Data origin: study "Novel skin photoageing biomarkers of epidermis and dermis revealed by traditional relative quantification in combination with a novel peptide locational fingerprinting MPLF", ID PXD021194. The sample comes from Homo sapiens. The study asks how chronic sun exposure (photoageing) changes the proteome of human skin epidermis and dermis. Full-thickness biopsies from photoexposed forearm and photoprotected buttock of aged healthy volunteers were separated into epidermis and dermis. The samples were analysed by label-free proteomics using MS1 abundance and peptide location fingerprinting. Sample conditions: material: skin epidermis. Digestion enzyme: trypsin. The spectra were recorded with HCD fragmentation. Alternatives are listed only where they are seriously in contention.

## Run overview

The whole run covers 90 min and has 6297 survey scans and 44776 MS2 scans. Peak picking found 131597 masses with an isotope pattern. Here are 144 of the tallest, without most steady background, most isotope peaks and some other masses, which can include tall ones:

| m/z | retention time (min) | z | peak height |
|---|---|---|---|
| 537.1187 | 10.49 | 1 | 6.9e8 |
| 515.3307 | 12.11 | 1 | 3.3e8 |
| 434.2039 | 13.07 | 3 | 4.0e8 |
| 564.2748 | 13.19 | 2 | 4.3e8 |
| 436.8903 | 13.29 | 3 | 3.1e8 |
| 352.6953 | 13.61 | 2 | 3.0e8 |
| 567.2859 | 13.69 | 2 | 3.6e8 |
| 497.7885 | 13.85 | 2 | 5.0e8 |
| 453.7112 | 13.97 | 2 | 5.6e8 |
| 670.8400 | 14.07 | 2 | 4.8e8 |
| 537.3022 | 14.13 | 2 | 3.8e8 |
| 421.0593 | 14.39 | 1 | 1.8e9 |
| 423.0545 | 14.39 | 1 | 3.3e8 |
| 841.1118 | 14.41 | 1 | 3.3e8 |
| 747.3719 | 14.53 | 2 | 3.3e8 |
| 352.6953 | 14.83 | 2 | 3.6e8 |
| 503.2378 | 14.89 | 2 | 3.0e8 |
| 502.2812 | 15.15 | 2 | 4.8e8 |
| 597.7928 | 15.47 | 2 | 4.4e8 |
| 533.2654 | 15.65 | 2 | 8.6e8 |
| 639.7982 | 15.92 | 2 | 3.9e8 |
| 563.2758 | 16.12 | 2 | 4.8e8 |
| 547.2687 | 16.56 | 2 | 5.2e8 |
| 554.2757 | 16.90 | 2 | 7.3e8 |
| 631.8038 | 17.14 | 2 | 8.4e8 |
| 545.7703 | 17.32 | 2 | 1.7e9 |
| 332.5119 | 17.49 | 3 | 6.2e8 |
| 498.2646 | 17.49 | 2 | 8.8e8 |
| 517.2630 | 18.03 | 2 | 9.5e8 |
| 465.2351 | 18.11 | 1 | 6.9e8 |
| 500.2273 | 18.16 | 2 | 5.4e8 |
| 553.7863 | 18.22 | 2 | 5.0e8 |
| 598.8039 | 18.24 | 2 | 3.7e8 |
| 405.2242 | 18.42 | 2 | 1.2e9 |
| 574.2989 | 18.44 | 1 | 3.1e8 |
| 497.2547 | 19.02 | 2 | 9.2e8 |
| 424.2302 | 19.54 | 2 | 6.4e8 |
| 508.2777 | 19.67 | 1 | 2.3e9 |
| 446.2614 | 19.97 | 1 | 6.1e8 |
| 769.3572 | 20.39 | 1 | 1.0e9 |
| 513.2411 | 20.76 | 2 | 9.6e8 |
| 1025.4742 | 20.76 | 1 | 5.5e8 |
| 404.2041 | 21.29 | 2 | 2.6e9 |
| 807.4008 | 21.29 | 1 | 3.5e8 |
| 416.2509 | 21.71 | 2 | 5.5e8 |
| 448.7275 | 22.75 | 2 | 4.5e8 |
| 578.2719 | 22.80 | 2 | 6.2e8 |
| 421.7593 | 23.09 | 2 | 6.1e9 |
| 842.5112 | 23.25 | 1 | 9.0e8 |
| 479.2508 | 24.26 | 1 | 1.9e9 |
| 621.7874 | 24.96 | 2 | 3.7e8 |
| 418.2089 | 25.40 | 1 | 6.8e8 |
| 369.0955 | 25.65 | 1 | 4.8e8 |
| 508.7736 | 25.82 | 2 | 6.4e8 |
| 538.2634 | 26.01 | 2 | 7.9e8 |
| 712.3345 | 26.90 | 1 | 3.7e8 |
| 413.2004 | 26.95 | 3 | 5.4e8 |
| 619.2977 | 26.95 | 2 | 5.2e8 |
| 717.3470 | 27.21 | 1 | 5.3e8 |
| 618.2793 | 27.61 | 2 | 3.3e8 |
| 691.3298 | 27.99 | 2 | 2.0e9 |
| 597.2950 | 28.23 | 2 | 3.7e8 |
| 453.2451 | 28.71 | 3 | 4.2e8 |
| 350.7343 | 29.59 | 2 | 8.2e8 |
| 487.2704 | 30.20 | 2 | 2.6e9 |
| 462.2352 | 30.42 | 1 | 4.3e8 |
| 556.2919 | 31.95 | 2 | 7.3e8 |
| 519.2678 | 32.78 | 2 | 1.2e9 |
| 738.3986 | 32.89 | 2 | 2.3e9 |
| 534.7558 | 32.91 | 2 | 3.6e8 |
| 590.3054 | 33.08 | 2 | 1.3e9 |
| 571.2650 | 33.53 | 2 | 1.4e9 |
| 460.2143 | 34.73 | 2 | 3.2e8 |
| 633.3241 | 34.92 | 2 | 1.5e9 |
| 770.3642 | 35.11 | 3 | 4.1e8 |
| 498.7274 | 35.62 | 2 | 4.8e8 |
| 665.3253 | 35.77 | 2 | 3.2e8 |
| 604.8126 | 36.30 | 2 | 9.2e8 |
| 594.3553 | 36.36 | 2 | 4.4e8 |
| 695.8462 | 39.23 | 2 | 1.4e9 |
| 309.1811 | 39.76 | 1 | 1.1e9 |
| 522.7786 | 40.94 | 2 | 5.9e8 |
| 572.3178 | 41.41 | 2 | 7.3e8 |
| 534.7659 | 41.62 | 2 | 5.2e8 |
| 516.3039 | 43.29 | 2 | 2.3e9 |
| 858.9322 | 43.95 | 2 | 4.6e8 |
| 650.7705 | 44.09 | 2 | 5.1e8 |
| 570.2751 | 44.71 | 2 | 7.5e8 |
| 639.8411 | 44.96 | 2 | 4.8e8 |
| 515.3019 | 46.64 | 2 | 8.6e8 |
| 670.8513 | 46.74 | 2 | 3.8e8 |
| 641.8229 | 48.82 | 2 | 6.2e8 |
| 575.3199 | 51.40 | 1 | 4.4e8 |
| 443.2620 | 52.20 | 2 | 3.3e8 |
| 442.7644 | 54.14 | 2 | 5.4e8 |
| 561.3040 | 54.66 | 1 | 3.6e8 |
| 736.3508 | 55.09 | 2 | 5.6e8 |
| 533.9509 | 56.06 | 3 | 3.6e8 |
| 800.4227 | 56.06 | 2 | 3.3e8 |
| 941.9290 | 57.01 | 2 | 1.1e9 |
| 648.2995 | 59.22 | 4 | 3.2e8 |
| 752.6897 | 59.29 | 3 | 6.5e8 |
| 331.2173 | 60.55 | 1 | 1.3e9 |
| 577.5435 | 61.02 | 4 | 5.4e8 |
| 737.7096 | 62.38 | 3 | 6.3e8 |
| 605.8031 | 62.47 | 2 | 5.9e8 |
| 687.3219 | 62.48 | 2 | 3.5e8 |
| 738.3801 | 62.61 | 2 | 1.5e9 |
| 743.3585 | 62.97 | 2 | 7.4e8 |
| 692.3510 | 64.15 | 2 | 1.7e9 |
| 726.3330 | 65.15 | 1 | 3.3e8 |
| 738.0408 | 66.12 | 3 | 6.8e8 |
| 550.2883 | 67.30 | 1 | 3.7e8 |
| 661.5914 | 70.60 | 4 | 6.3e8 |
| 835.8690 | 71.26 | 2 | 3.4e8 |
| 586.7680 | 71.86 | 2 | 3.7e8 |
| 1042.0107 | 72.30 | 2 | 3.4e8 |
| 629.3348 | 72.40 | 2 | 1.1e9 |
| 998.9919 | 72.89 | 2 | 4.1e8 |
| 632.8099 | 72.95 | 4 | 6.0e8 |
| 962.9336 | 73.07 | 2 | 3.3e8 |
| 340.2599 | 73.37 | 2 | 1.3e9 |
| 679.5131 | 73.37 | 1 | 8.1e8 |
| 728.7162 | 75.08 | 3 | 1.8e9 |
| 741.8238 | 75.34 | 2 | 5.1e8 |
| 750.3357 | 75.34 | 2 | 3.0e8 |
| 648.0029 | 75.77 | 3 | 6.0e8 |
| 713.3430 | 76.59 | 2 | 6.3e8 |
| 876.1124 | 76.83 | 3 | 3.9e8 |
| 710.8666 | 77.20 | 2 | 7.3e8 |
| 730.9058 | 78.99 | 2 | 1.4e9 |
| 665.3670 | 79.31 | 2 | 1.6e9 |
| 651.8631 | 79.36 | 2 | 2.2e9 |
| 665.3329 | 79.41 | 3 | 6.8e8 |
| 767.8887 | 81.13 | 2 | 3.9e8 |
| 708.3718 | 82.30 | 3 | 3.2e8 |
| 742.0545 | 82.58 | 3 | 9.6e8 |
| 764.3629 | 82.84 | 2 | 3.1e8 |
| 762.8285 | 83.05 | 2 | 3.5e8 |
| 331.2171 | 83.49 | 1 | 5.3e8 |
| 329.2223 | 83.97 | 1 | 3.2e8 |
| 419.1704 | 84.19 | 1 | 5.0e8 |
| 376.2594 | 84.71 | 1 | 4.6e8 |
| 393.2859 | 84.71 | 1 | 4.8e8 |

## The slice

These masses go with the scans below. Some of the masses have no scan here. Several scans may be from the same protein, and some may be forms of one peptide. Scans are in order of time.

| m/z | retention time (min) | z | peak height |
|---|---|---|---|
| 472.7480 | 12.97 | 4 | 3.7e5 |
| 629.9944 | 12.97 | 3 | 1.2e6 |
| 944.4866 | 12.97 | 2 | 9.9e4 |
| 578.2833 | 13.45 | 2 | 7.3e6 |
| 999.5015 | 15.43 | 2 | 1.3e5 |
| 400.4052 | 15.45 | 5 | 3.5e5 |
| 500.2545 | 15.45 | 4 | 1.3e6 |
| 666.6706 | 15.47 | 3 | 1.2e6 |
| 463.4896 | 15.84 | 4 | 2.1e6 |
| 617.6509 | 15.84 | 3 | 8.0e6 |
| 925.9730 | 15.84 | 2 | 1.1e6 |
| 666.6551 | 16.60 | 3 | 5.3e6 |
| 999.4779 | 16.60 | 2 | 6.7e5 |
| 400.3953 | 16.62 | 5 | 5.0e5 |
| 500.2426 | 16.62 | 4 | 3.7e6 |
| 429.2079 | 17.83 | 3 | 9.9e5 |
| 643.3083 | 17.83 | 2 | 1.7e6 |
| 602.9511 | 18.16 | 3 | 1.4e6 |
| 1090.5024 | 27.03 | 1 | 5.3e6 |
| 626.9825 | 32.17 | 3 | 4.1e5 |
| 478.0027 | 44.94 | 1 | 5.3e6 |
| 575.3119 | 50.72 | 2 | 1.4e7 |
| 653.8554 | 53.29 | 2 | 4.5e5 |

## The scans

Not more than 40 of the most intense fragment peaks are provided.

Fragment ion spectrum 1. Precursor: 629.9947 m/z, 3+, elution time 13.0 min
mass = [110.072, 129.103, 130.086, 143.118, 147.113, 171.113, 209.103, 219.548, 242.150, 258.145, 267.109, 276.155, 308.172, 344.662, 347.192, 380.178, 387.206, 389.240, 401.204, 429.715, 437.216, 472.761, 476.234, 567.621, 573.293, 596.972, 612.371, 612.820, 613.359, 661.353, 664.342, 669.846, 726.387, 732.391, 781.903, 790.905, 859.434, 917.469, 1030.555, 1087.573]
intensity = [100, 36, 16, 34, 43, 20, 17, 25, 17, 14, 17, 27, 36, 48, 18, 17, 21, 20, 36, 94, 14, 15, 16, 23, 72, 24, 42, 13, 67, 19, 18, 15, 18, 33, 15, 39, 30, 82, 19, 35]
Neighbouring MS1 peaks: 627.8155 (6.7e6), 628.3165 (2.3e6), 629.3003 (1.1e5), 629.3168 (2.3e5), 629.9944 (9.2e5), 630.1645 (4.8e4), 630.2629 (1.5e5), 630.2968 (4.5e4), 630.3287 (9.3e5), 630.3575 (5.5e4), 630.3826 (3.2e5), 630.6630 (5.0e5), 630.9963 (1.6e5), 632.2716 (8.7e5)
Hits:
1. VAHEINHGIGQAGKEAEK - 99%
From: Suprabasin (SBSN, Q6UWP8)
Ion assignments:
110.072 immonium H
129.103 y1-H2O
130.086 y1-NH3
143.118 a2
147.113 y1
171.113 b2
209.103 int. AH
258.145 y2-H2O
267.109 int. HE
276.155 y2
308.172 b3
347.192 y3
401.204 b7²⁺
429.715 b8²⁺
437.216 b4
476.234 y4
573.293 y16³⁺
596.972 y17³⁺
612.820 y12²⁺
661.353 y6
664.342 b6
669.846 y13²⁺
726.387 y14²⁺
732.391 y7
781.903 y15-H2O²⁺
790.905 y15²⁺
859.434 y16²⁺
917.469 y9
1030.555 y10
1087.573 y11

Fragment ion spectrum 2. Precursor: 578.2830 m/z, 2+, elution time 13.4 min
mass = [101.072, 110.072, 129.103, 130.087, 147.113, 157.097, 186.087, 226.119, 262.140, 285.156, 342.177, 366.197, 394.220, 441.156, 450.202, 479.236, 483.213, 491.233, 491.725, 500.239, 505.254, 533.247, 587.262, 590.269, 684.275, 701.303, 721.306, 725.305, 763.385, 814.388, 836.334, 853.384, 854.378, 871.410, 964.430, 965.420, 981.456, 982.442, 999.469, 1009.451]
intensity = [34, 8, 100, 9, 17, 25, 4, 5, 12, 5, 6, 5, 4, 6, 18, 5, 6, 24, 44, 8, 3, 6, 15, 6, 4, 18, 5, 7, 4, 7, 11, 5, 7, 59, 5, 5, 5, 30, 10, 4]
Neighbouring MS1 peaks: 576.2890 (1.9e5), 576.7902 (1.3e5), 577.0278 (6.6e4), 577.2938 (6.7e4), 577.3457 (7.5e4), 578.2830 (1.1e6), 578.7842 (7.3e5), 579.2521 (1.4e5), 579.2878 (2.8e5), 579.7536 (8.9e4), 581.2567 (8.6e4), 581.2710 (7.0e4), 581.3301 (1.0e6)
Hits:
1. GVQGLNHGMDK - 99%
From: Suprabasin (SBSN, Q6UWP8)
Ion assignments:
101.072 immonium Q
110.072 immonium H
129.103 a2
130.087 y1-NH3
147.113 y1
157.097 b2
186.087 int. QG
262.140 y2
285.156 b3
342.177 b4
441.156 int. HGMD
450.202 y4
491.233 y9-H2O²⁺
491.725 y9-NH3²⁺
500.239 y9²⁺
587.262 y5
684.275 y6-NH3
701.303 y6
763.385 b8
814.388 y7
854.378 y8-NH3
871.410 y8
981.456 y9-H2O
982.442 y9-NH3
999.469 y9
1009.451 b10

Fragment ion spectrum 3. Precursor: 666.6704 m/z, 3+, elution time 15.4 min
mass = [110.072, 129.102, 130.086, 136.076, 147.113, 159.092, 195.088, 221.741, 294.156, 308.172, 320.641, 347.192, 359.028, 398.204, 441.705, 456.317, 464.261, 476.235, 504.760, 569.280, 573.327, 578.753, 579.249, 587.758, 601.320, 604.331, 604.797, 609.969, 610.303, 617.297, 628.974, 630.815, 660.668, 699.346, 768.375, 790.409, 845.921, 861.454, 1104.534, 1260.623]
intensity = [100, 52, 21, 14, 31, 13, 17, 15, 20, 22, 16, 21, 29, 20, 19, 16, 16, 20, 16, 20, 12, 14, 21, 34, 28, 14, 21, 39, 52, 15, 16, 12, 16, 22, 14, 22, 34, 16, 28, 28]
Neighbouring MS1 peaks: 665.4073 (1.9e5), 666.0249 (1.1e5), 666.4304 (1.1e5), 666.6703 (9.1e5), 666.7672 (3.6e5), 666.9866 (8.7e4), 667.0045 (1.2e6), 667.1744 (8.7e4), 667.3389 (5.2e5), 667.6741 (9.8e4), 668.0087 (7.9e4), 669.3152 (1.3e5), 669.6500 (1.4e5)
Hits:
1. LGHGVHHGVNEAWKEAEK - 99%
From: Suprabasin (SBSN, Q6UWP8)
Ion assignments:
110.072 immonium H
129.102 y1-H2O
130.086 y1-NH3
147.113 y1
159.092 immonium W
195.088 int. GH
294.156 y5-NH3²⁺
308.172 b3
347.192 y3
398.204 b8²⁺
464.261 b5
476.235 y4
504.760 b10²⁺
569.280 b11²⁺
573.327 a6
601.320 b6
604.331 y5
604.797 b12²⁺
609.969 y16³⁺
610.303 y16³⁺ M+1
628.974 y17³⁺
630.815 y11²⁺
660.668 prec-H2O³⁺
699.346 y12²⁺
790.409 y6
845.921 y15²⁺
861.454 y7
1104.534 y9
1260.623 y11

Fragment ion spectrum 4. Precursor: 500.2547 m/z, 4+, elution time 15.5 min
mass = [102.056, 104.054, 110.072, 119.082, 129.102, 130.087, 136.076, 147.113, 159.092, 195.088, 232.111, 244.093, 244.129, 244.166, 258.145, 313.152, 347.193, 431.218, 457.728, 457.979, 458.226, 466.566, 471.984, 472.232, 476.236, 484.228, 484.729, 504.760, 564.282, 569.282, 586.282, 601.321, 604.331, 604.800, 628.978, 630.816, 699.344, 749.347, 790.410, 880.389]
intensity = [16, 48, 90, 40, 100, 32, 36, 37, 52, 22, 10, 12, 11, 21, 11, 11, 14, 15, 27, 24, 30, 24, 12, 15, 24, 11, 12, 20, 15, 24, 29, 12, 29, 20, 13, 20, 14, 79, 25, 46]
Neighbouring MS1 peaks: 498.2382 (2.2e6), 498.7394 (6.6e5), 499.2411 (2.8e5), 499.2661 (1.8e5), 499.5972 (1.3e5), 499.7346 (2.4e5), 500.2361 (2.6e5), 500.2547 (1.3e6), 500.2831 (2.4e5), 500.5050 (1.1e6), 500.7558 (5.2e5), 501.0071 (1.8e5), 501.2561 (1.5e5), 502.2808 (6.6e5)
The same neutral mass as scan 3, at another charge and at about the same time. Recurring here: scan 3's y1, y3, y4, y5, y6, y11²⁺, y12²⁺ and y17³⁺.
Hits:
1. LGHGVHHGVNEAWKEAEK - 99%
From: Suprabasin (SBSN, Q6UWP8)
Ion assignments:
102.056 immonium E
110.072 immonium H
129.102 y1-H2O
130.087 y1-NH3
147.113 y1
159.092 immonium W
195.088 int. GH
244.093 int. NE
258.145 y2-H2O
347.193 y3
431.218 int. HGVH
457.728 y16⁴⁺
457.979 y16⁴⁺ M+1
458.226 y4-H2O
466.566 y12³⁺
471.984 y17⁴⁺
472.232 y17⁴⁺ M+1
476.236 y4
504.760 b10²⁺
564.282 y15³⁺
569.282 b11²⁺
601.321 b6
604.331 y5
604.800 b12²⁺
628.978 y17³⁺
630.816 y11²⁺
699.344 y12²⁺
790.410 y6

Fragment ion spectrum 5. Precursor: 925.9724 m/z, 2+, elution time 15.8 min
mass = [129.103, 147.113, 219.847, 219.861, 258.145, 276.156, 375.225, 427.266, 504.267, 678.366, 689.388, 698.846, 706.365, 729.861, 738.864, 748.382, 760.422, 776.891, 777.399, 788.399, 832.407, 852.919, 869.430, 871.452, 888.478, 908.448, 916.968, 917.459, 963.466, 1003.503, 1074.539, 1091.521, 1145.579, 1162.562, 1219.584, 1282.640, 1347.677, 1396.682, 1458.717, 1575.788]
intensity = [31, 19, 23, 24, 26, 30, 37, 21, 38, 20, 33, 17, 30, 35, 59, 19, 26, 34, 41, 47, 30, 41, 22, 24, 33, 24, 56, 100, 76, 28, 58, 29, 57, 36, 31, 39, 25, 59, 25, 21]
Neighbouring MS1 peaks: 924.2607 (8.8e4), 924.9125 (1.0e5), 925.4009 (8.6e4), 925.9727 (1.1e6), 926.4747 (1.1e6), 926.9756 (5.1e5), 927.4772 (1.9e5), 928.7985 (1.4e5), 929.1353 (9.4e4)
Hits:
1. LGQGVNHAADQAGKEVEK - 99%
From: Suprabasin (SBSN, Q6UWP8)
Ion assignments:
129.103 y1-H2O
147.113 y1
258.145 y2-H2O
276.156 y2
375.225 y3
504.267 y4
678.366 a7
689.388 y6
698.846 y13²⁺
706.365 b7
729.861 b15-H2O²⁺
738.864 b15²⁺
748.382 y14²⁺
760.422 y7
776.891 y15²⁺
777.399 b8
788.399 b16²⁺
832.407 y16-NH3²⁺
852.919 b17²⁺
869.430 y17²⁺
871.452 y8-NH3
888.478 y8
916.968 prec-H2O²⁺
917.459 prec-NH3²⁺
963.466 b10
1003.503 y9
1074.539 y10
1091.521 b11
1145.579 y11
1162.562 b12
1219.584 b13
1282.640 y12
1347.677 b14
1396.682 y13
1458.717 b15-H2O
1575.788 b16

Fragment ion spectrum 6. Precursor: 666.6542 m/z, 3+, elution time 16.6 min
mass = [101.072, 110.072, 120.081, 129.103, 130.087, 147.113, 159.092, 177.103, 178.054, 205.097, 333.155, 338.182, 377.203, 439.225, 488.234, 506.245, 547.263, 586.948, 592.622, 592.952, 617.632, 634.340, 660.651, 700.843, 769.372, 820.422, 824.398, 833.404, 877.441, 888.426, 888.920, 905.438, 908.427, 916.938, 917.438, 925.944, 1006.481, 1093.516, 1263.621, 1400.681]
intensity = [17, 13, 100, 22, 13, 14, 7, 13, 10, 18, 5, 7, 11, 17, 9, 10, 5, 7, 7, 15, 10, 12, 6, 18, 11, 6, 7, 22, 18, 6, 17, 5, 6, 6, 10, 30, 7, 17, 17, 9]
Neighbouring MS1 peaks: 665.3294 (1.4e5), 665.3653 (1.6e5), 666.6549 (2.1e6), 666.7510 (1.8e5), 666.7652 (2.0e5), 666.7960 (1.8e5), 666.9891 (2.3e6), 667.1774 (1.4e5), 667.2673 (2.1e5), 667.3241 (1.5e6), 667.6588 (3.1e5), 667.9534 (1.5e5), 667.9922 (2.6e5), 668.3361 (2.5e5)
Hits:
1. FGQGAHHGLSEGWKETEK - 99%
From: Suprabasin (SBSN, Q6UWP8)
Ion assignments:
101.072 immonium Q
110.072 immonium H
120.081 immonium F
129.103 y1-H2O
130.087 y1-NH3
147.113 y1
159.092 immonium W
177.103 a2
205.097 b2
333.155 b3
377.203 y3
439.225 y7²⁺
488.234 y4-H2O
506.245 y4
547.263 y9²⁺
617.632 y17³⁺
634.340 y5
660.651 prec-H2O³⁺
700.843 y12²⁺
769.372 y13²⁺
820.422 y6
824.398 y15-H2O²⁺
833.404 y15²⁺
877.441 y7
888.920 y16-NH3²⁺
905.438 b9
916.938 y17-H2O²⁺
917.438 y17-NH3²⁺
925.944 y17²⁺
1006.481 y8
1093.516 y9
1263.621 y11
1400.681 y12

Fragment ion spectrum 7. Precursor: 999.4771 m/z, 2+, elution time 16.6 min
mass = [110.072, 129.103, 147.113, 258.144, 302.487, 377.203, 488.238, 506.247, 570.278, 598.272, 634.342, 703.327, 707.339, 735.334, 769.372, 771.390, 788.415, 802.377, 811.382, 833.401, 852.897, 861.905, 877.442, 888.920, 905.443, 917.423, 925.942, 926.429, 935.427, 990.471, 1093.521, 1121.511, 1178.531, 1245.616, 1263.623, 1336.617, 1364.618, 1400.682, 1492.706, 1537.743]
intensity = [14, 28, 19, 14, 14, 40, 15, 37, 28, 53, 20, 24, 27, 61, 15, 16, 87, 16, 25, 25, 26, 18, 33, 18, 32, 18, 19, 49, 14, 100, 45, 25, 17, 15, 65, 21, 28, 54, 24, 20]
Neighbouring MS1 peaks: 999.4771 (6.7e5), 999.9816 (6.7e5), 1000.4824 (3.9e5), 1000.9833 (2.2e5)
The same neutral mass as scan 6, at another charge and at about the same time. The peaks in common include scan 6's y5, y7, y9, y11, y12, y13²⁺, y15²⁺ and y17²⁺.
Hits:
1. FGQGAHHGLSEGWKETEK - 99%
From: Suprabasin (SBSN, Q6UWP8)
Ion assignments:
110.072 immonium H
129.103 y1-H2O
147.113 y1
258.144 y2-H2O
377.203 y3
488.238 y4-H2O
506.247 y4
570.278 a6
598.272 b6
634.342 y5
707.339 a7
735.334 b7
769.372 y13²⁺
802.377 b15-H2O²⁺
811.382 b15²⁺
833.401 y15²⁺
852.897 b16-H2O²⁺
861.905 b16²⁺
877.442 y7
888.920 y16-NH3²⁺
905.443 b9
917.423 b17-H2O²⁺
925.942 y17²⁺
926.429 b17²⁺
990.471 prec-H2O²⁺
1093.521 y9
1121.511 b11
1178.531 b12
1245.616 y11-H2O
1263.623 y11
1336.617 a13
1364.618 b13
1400.682 y12
1492.706 b14
1537.743 y13

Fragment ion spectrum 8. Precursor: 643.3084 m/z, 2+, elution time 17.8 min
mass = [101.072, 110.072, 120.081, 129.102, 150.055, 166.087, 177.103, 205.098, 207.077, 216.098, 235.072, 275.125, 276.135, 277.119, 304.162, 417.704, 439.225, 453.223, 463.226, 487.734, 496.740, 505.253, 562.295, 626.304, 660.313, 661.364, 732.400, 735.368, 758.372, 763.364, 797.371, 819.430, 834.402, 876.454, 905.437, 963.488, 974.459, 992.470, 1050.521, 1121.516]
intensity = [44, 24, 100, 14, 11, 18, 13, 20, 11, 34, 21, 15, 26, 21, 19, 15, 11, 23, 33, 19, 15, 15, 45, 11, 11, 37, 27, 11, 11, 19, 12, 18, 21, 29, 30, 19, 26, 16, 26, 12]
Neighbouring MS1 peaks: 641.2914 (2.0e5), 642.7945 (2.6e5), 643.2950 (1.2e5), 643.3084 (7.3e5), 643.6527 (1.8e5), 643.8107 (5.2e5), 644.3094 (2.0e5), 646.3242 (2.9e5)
Hits:
1. FGQGVHHAASQF - 99%
From: Suprabasin (SBSN, Q6UWP8)
Ion assignments:
101.072 immonium Q
110.072 immonium H
120.081 immonium F
166.087 y1
177.103 a2
205.098 b2
216.098 int. SQ
275.125 int. HH
276.135 y2-H2O
277.119 y2-NH3
417.704 b8²⁺
453.223 b9²⁺
487.734 b10-H2O²⁺
496.740 b10²⁺
626.304 b6
660.313 y6
735.368 a7
763.364 b7
797.371 y7
834.402 b8
905.437 b9
974.459 b10-H2O
992.470 b10
1121.516 y11-NH3

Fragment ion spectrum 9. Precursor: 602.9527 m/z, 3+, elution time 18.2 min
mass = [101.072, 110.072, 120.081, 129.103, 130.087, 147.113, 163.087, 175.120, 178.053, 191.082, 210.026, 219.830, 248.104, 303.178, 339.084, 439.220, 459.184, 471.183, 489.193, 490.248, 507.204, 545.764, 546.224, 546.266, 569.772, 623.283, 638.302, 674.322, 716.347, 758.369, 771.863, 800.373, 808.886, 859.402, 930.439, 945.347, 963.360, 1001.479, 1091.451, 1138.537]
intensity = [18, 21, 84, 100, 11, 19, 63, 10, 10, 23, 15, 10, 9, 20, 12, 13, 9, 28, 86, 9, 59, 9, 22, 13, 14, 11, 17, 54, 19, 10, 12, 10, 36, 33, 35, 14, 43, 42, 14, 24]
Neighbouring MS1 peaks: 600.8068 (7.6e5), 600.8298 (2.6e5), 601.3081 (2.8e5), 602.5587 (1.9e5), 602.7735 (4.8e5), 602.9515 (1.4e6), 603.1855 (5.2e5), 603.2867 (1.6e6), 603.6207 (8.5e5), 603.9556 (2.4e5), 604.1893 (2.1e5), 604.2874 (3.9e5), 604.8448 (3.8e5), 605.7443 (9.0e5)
Hits:
1. (+43.01)-FGQGVHHAAGQAGNEAGR - 85%
From: Suprabasin (SBSN, Q6UWP8)
Ion assignments:
101.072 immonium Q
110.072 immonium H
120.081 immonium F
163.087 a1
175.120 y1
191.082 b1
248.104 b2
303.178 y3
546.266 y5
569.772 y12²⁺
638.302 y13²⁺
674.322 y7
716.347 y15²⁺
771.863 y16-NH3²⁺
800.373 y17-NH3²⁺
808.886 y17²⁺
859.402 y9
930.439 y10
1001.479 y11
1138.537 y12

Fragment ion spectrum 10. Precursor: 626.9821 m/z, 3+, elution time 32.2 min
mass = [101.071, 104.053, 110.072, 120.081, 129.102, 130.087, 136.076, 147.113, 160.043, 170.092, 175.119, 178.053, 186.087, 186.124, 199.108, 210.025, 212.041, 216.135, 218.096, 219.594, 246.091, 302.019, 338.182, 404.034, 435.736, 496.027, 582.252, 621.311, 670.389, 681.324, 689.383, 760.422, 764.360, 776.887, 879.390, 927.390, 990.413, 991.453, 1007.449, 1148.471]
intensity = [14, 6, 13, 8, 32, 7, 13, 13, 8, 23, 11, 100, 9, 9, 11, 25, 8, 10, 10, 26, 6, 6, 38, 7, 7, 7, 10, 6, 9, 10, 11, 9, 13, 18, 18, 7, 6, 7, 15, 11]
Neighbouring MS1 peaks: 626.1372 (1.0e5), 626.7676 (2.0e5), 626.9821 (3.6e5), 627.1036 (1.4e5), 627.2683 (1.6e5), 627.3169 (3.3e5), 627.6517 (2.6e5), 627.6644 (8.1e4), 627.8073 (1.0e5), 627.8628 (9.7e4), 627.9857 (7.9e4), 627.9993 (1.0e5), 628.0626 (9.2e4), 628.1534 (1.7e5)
Hits:
1. (+27.99)-LGQGVNHAADQAGKEVEK - 35%
From: Suprabasin (SBSN, Q6UWP8), if the peptide is right
Ion assignments:
101.071 immonium Q
110.072 immonium H
129.102 y1-H2O
130.087 y1-NH3
147.113 y1
199.108 b2
435.736 y8-H2O²⁺
621.311 prec-NH3³⁺
689.383 y6
760.422 y7
776.887 y15²⁺
991.453 b10

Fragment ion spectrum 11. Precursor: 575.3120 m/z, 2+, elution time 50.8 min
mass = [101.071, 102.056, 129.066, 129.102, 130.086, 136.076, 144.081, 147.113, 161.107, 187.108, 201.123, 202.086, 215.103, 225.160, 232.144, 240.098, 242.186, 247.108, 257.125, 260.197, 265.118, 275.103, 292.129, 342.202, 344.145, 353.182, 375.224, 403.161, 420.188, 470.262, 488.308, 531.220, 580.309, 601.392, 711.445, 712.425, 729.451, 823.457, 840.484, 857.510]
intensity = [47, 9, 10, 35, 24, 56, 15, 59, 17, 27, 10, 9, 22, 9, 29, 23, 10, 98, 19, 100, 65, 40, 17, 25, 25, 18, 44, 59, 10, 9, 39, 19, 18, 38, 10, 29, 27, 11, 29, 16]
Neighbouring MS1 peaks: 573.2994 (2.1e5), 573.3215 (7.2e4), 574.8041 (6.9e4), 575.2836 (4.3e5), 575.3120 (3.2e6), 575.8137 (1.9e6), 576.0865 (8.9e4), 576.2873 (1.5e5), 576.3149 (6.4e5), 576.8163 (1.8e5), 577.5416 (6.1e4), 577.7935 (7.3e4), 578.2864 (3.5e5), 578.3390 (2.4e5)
Hits:
1. EYQQIVELK - 50%
2. YEQQIVELK - 25%
These differ by one swap of neighbours.
Ion assignments, assuming the first:
101.071 immonium Q
102.056 a1
129.102 y1-H2O
130.086 y1-NH3
136.076 immonium Y
147.113 y1
242.186 y2-H2O
257.125 int. QQ
260.197 y2
265.118 a2
275.103 b2-H2O
292.129 int. YQ
342.202 int. IVE
403.161 b3-H2O
420.188 int. YQQ
470.262 int. QIVE
488.308 y4
531.220 b4-H2O
601.392 y5
711.445 y6-H2O
712.425 y6-NH3
729.451 y6
840.484 y7-NH3
857.510 y7

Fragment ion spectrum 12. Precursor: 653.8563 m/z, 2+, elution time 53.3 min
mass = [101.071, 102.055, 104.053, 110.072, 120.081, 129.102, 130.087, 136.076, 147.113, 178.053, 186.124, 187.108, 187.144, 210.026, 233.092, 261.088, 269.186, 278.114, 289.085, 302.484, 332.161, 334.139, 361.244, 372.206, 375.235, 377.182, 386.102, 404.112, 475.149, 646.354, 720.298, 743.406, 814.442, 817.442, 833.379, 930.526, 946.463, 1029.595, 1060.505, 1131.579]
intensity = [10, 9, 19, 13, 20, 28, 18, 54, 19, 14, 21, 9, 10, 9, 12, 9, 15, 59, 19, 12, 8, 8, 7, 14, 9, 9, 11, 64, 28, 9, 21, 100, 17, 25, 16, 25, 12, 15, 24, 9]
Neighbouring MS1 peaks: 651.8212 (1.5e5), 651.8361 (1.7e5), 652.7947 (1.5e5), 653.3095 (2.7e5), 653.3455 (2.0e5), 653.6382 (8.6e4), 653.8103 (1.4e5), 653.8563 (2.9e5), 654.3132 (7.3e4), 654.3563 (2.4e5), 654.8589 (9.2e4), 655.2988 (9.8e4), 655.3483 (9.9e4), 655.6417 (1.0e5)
Hits:
1. YNVLNNVETLK - 99%
From: Cytosolic phospholipase A2 zeta (PLA2G4F, Q68DD2)
Ion assignments:
102.055 immonium E
129.102 y1-H2O
130.087 y1-NH3
136.076 immonium Y
147.113 y1
261.088 b2-NH3
278.114 b2
361.244 y3
377.182 b3
817.442 y7
930.526 y8
946.463 b8
1029.595 y9

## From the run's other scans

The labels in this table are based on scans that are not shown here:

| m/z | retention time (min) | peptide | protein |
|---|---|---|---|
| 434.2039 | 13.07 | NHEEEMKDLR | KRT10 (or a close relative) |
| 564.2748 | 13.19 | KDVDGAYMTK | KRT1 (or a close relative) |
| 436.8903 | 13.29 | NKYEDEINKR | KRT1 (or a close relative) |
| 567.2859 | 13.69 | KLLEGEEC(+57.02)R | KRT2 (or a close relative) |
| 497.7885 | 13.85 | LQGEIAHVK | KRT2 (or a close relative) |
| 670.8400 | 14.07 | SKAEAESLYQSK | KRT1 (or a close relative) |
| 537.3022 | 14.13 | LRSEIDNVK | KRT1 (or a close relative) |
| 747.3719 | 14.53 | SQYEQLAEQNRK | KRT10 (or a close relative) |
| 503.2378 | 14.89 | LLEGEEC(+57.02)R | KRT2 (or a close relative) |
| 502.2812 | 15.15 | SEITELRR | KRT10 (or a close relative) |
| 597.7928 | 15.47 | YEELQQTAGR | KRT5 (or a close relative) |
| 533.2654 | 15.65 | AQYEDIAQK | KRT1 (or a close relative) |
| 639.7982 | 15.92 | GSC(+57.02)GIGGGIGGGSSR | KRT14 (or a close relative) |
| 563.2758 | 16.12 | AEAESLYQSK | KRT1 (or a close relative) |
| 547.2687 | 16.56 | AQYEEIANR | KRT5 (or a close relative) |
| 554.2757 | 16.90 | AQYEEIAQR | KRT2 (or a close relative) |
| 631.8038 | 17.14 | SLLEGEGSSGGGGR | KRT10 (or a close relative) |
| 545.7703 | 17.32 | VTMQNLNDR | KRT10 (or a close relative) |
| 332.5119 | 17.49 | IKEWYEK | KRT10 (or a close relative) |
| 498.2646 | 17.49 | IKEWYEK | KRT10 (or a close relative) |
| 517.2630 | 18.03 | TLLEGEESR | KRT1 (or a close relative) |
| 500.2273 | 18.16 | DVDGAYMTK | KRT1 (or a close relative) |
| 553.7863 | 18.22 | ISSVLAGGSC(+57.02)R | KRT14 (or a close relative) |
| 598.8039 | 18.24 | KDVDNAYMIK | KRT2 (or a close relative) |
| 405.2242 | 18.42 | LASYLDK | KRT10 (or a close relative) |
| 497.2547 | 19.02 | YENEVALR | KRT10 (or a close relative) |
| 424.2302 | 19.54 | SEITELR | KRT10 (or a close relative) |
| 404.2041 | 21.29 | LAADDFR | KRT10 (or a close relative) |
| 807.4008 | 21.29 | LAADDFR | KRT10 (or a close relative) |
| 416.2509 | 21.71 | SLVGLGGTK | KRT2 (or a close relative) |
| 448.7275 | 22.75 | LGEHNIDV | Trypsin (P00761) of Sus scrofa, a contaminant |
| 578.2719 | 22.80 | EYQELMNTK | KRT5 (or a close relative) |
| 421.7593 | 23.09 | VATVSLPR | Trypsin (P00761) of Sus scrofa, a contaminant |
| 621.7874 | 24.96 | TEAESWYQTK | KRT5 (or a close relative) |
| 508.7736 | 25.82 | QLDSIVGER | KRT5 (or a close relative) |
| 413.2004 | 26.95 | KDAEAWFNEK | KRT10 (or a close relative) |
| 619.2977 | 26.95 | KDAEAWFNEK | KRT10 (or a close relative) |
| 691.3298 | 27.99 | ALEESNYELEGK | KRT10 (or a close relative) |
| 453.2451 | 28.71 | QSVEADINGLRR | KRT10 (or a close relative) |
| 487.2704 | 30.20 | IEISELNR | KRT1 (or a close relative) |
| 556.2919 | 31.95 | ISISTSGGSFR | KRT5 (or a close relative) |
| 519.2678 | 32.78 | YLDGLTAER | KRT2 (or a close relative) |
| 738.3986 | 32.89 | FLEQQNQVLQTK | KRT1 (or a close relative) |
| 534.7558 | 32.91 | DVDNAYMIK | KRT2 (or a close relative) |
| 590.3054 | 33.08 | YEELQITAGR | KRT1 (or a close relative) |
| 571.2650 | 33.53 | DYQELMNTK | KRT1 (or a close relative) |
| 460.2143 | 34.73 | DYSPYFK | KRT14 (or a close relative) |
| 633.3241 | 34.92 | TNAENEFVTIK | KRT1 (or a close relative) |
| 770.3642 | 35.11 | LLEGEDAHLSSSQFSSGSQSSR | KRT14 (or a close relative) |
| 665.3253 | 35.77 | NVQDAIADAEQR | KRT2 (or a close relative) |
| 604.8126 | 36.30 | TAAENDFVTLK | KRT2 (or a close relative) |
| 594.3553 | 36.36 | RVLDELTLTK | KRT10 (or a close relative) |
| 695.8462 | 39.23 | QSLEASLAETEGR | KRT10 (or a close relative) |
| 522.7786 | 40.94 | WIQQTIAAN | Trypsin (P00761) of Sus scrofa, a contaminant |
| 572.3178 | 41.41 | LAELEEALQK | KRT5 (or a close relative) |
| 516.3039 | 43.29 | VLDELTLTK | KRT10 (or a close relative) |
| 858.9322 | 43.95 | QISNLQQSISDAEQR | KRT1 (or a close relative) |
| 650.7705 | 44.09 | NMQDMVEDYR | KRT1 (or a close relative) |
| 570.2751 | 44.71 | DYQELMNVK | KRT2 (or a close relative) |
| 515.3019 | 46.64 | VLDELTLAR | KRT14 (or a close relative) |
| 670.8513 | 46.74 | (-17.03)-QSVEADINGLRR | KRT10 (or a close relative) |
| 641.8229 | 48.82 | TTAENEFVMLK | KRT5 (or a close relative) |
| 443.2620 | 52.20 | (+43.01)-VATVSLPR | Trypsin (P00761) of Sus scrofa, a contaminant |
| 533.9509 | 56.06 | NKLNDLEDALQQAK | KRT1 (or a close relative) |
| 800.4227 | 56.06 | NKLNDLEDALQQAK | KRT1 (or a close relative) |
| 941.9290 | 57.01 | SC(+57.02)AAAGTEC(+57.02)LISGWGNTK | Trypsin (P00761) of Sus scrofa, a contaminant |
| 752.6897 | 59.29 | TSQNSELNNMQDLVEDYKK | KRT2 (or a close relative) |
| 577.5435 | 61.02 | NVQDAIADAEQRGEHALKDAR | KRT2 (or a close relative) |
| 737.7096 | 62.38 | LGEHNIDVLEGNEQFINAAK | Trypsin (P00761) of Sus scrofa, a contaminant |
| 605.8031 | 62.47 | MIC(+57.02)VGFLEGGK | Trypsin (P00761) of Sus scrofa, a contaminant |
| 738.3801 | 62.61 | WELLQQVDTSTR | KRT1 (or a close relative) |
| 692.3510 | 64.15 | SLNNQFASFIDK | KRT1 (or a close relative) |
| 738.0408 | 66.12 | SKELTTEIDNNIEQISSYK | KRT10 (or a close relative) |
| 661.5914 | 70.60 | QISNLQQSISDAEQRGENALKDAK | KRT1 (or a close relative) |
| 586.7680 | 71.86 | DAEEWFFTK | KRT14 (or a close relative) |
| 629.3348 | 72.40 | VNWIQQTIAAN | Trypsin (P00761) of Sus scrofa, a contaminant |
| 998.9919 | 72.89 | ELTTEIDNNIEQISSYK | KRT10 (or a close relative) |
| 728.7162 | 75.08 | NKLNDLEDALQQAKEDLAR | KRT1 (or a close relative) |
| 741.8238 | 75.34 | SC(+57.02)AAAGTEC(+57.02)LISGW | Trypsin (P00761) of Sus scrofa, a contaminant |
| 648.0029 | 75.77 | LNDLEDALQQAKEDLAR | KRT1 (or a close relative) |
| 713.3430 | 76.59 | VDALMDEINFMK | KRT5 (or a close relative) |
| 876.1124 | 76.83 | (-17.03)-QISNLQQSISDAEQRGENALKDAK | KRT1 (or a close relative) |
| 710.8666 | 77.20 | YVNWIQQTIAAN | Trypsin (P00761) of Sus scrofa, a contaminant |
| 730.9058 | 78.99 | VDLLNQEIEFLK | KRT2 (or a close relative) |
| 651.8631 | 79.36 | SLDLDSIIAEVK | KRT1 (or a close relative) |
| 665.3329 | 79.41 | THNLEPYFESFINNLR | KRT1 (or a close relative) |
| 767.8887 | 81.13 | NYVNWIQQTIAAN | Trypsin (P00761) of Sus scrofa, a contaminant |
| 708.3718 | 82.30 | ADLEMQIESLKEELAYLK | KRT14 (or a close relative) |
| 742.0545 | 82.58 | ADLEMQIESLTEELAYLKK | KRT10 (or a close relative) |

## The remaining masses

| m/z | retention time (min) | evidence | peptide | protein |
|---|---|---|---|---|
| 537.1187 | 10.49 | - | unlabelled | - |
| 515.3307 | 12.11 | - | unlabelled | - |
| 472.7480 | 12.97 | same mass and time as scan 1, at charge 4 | VAHEINHGIGQAGKEAEK | SBSN |
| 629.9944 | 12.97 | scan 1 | VAHEINHGIGQAGKEAEK | SBSN |
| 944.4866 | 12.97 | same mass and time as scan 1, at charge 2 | VAHEINHGIGQAGKEAEK | SBSN |
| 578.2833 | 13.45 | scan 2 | GVQGLNHGMDK | SBSN |
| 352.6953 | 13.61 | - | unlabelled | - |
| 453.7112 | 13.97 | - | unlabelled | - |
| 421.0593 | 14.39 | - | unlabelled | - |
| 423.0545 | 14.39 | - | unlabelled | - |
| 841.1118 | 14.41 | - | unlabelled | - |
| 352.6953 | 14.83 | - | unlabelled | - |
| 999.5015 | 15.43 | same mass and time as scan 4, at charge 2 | LGHGVHHGVNEAWKEAEK | SBSN |
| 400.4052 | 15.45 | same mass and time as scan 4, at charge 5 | LGHGVHHGVNEAWKEAEK | SBSN |
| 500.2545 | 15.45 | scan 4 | LGHGVHHGVNEAWKEAEK | SBSN |
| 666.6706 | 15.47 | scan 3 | LGHGVHHGVNEAWKEAEK | SBSN |
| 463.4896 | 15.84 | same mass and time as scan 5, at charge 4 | LGQGVNHAADQAGKEVEK | SBSN |
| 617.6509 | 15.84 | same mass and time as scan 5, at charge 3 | LGQGVNHAADQAGKEVEK | SBSN |
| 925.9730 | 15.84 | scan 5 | LGQGVNHAADQAGKEVEK | SBSN |
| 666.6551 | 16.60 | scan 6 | FGQGAHHGLSEGWKETEK | SBSN |
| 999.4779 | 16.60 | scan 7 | FGQGAHHGLSEGWKETEK | SBSN |
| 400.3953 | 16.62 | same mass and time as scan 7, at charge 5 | FGQGAHHGLSEGWKETEK | SBSN |
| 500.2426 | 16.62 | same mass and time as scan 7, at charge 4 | FGQGAHHGLSEGWKETEK | SBSN |
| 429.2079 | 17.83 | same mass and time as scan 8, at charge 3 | FGQGVHHAASQF | SBSN |
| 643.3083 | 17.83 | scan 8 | FGQGVHHAASQF | SBSN |
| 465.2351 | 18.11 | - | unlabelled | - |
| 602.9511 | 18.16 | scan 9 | (+43.01)-FGQGVHHAAGQAGNEAGR | SBSN |
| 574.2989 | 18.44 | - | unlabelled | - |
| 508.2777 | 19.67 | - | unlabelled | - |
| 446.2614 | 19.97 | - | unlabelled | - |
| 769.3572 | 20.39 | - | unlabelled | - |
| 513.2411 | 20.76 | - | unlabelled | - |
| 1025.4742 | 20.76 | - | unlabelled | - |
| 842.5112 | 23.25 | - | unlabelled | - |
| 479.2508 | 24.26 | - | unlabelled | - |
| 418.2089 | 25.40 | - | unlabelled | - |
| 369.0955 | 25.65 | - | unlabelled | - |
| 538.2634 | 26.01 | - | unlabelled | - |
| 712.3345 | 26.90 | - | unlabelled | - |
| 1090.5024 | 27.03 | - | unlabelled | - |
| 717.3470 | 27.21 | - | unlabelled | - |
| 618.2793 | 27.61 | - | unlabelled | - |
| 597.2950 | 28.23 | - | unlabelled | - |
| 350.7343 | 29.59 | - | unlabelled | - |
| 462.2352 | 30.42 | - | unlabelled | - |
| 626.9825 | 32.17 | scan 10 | (+27.99)-LGQGVNHAADQAGKEVEK (only a guess) | SBSN, if the peptide is right |
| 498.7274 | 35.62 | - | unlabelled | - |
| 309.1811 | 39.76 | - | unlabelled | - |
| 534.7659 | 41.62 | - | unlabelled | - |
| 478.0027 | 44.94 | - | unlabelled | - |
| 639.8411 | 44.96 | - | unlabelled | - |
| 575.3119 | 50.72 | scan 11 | EYQQIVELK (only a guess) | - |
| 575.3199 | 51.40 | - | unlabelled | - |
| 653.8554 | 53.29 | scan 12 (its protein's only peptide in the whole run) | YNVLNNVETLK | PLA2G4F (rests on one peptide) |
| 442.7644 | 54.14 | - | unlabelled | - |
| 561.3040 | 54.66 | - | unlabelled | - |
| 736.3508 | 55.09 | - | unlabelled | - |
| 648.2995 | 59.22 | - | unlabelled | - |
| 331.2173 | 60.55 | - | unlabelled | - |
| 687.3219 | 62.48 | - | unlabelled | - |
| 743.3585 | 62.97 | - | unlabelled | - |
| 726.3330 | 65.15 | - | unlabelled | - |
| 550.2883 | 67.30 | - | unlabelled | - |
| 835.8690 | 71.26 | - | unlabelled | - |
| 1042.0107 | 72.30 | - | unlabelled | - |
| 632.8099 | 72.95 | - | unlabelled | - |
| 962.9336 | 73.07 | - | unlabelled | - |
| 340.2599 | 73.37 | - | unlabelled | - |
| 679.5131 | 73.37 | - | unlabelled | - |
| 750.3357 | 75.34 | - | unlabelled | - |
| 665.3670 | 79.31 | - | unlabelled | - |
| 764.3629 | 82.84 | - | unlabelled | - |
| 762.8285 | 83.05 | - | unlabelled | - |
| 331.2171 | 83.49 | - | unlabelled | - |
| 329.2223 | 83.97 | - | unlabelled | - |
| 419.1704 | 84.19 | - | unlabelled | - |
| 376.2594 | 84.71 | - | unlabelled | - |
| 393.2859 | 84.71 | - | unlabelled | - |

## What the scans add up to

- Scans 1, 2, 3, 4, 5, 6, 7, 8 and 9: 7 peptides of Suprabasin (SBSN, Q6UWP8). These scans cover residues 86-114, 170-187, 206-223, 350-361, 368-385 and 494-511 of its 590 residues. Scan 10 may belong here too.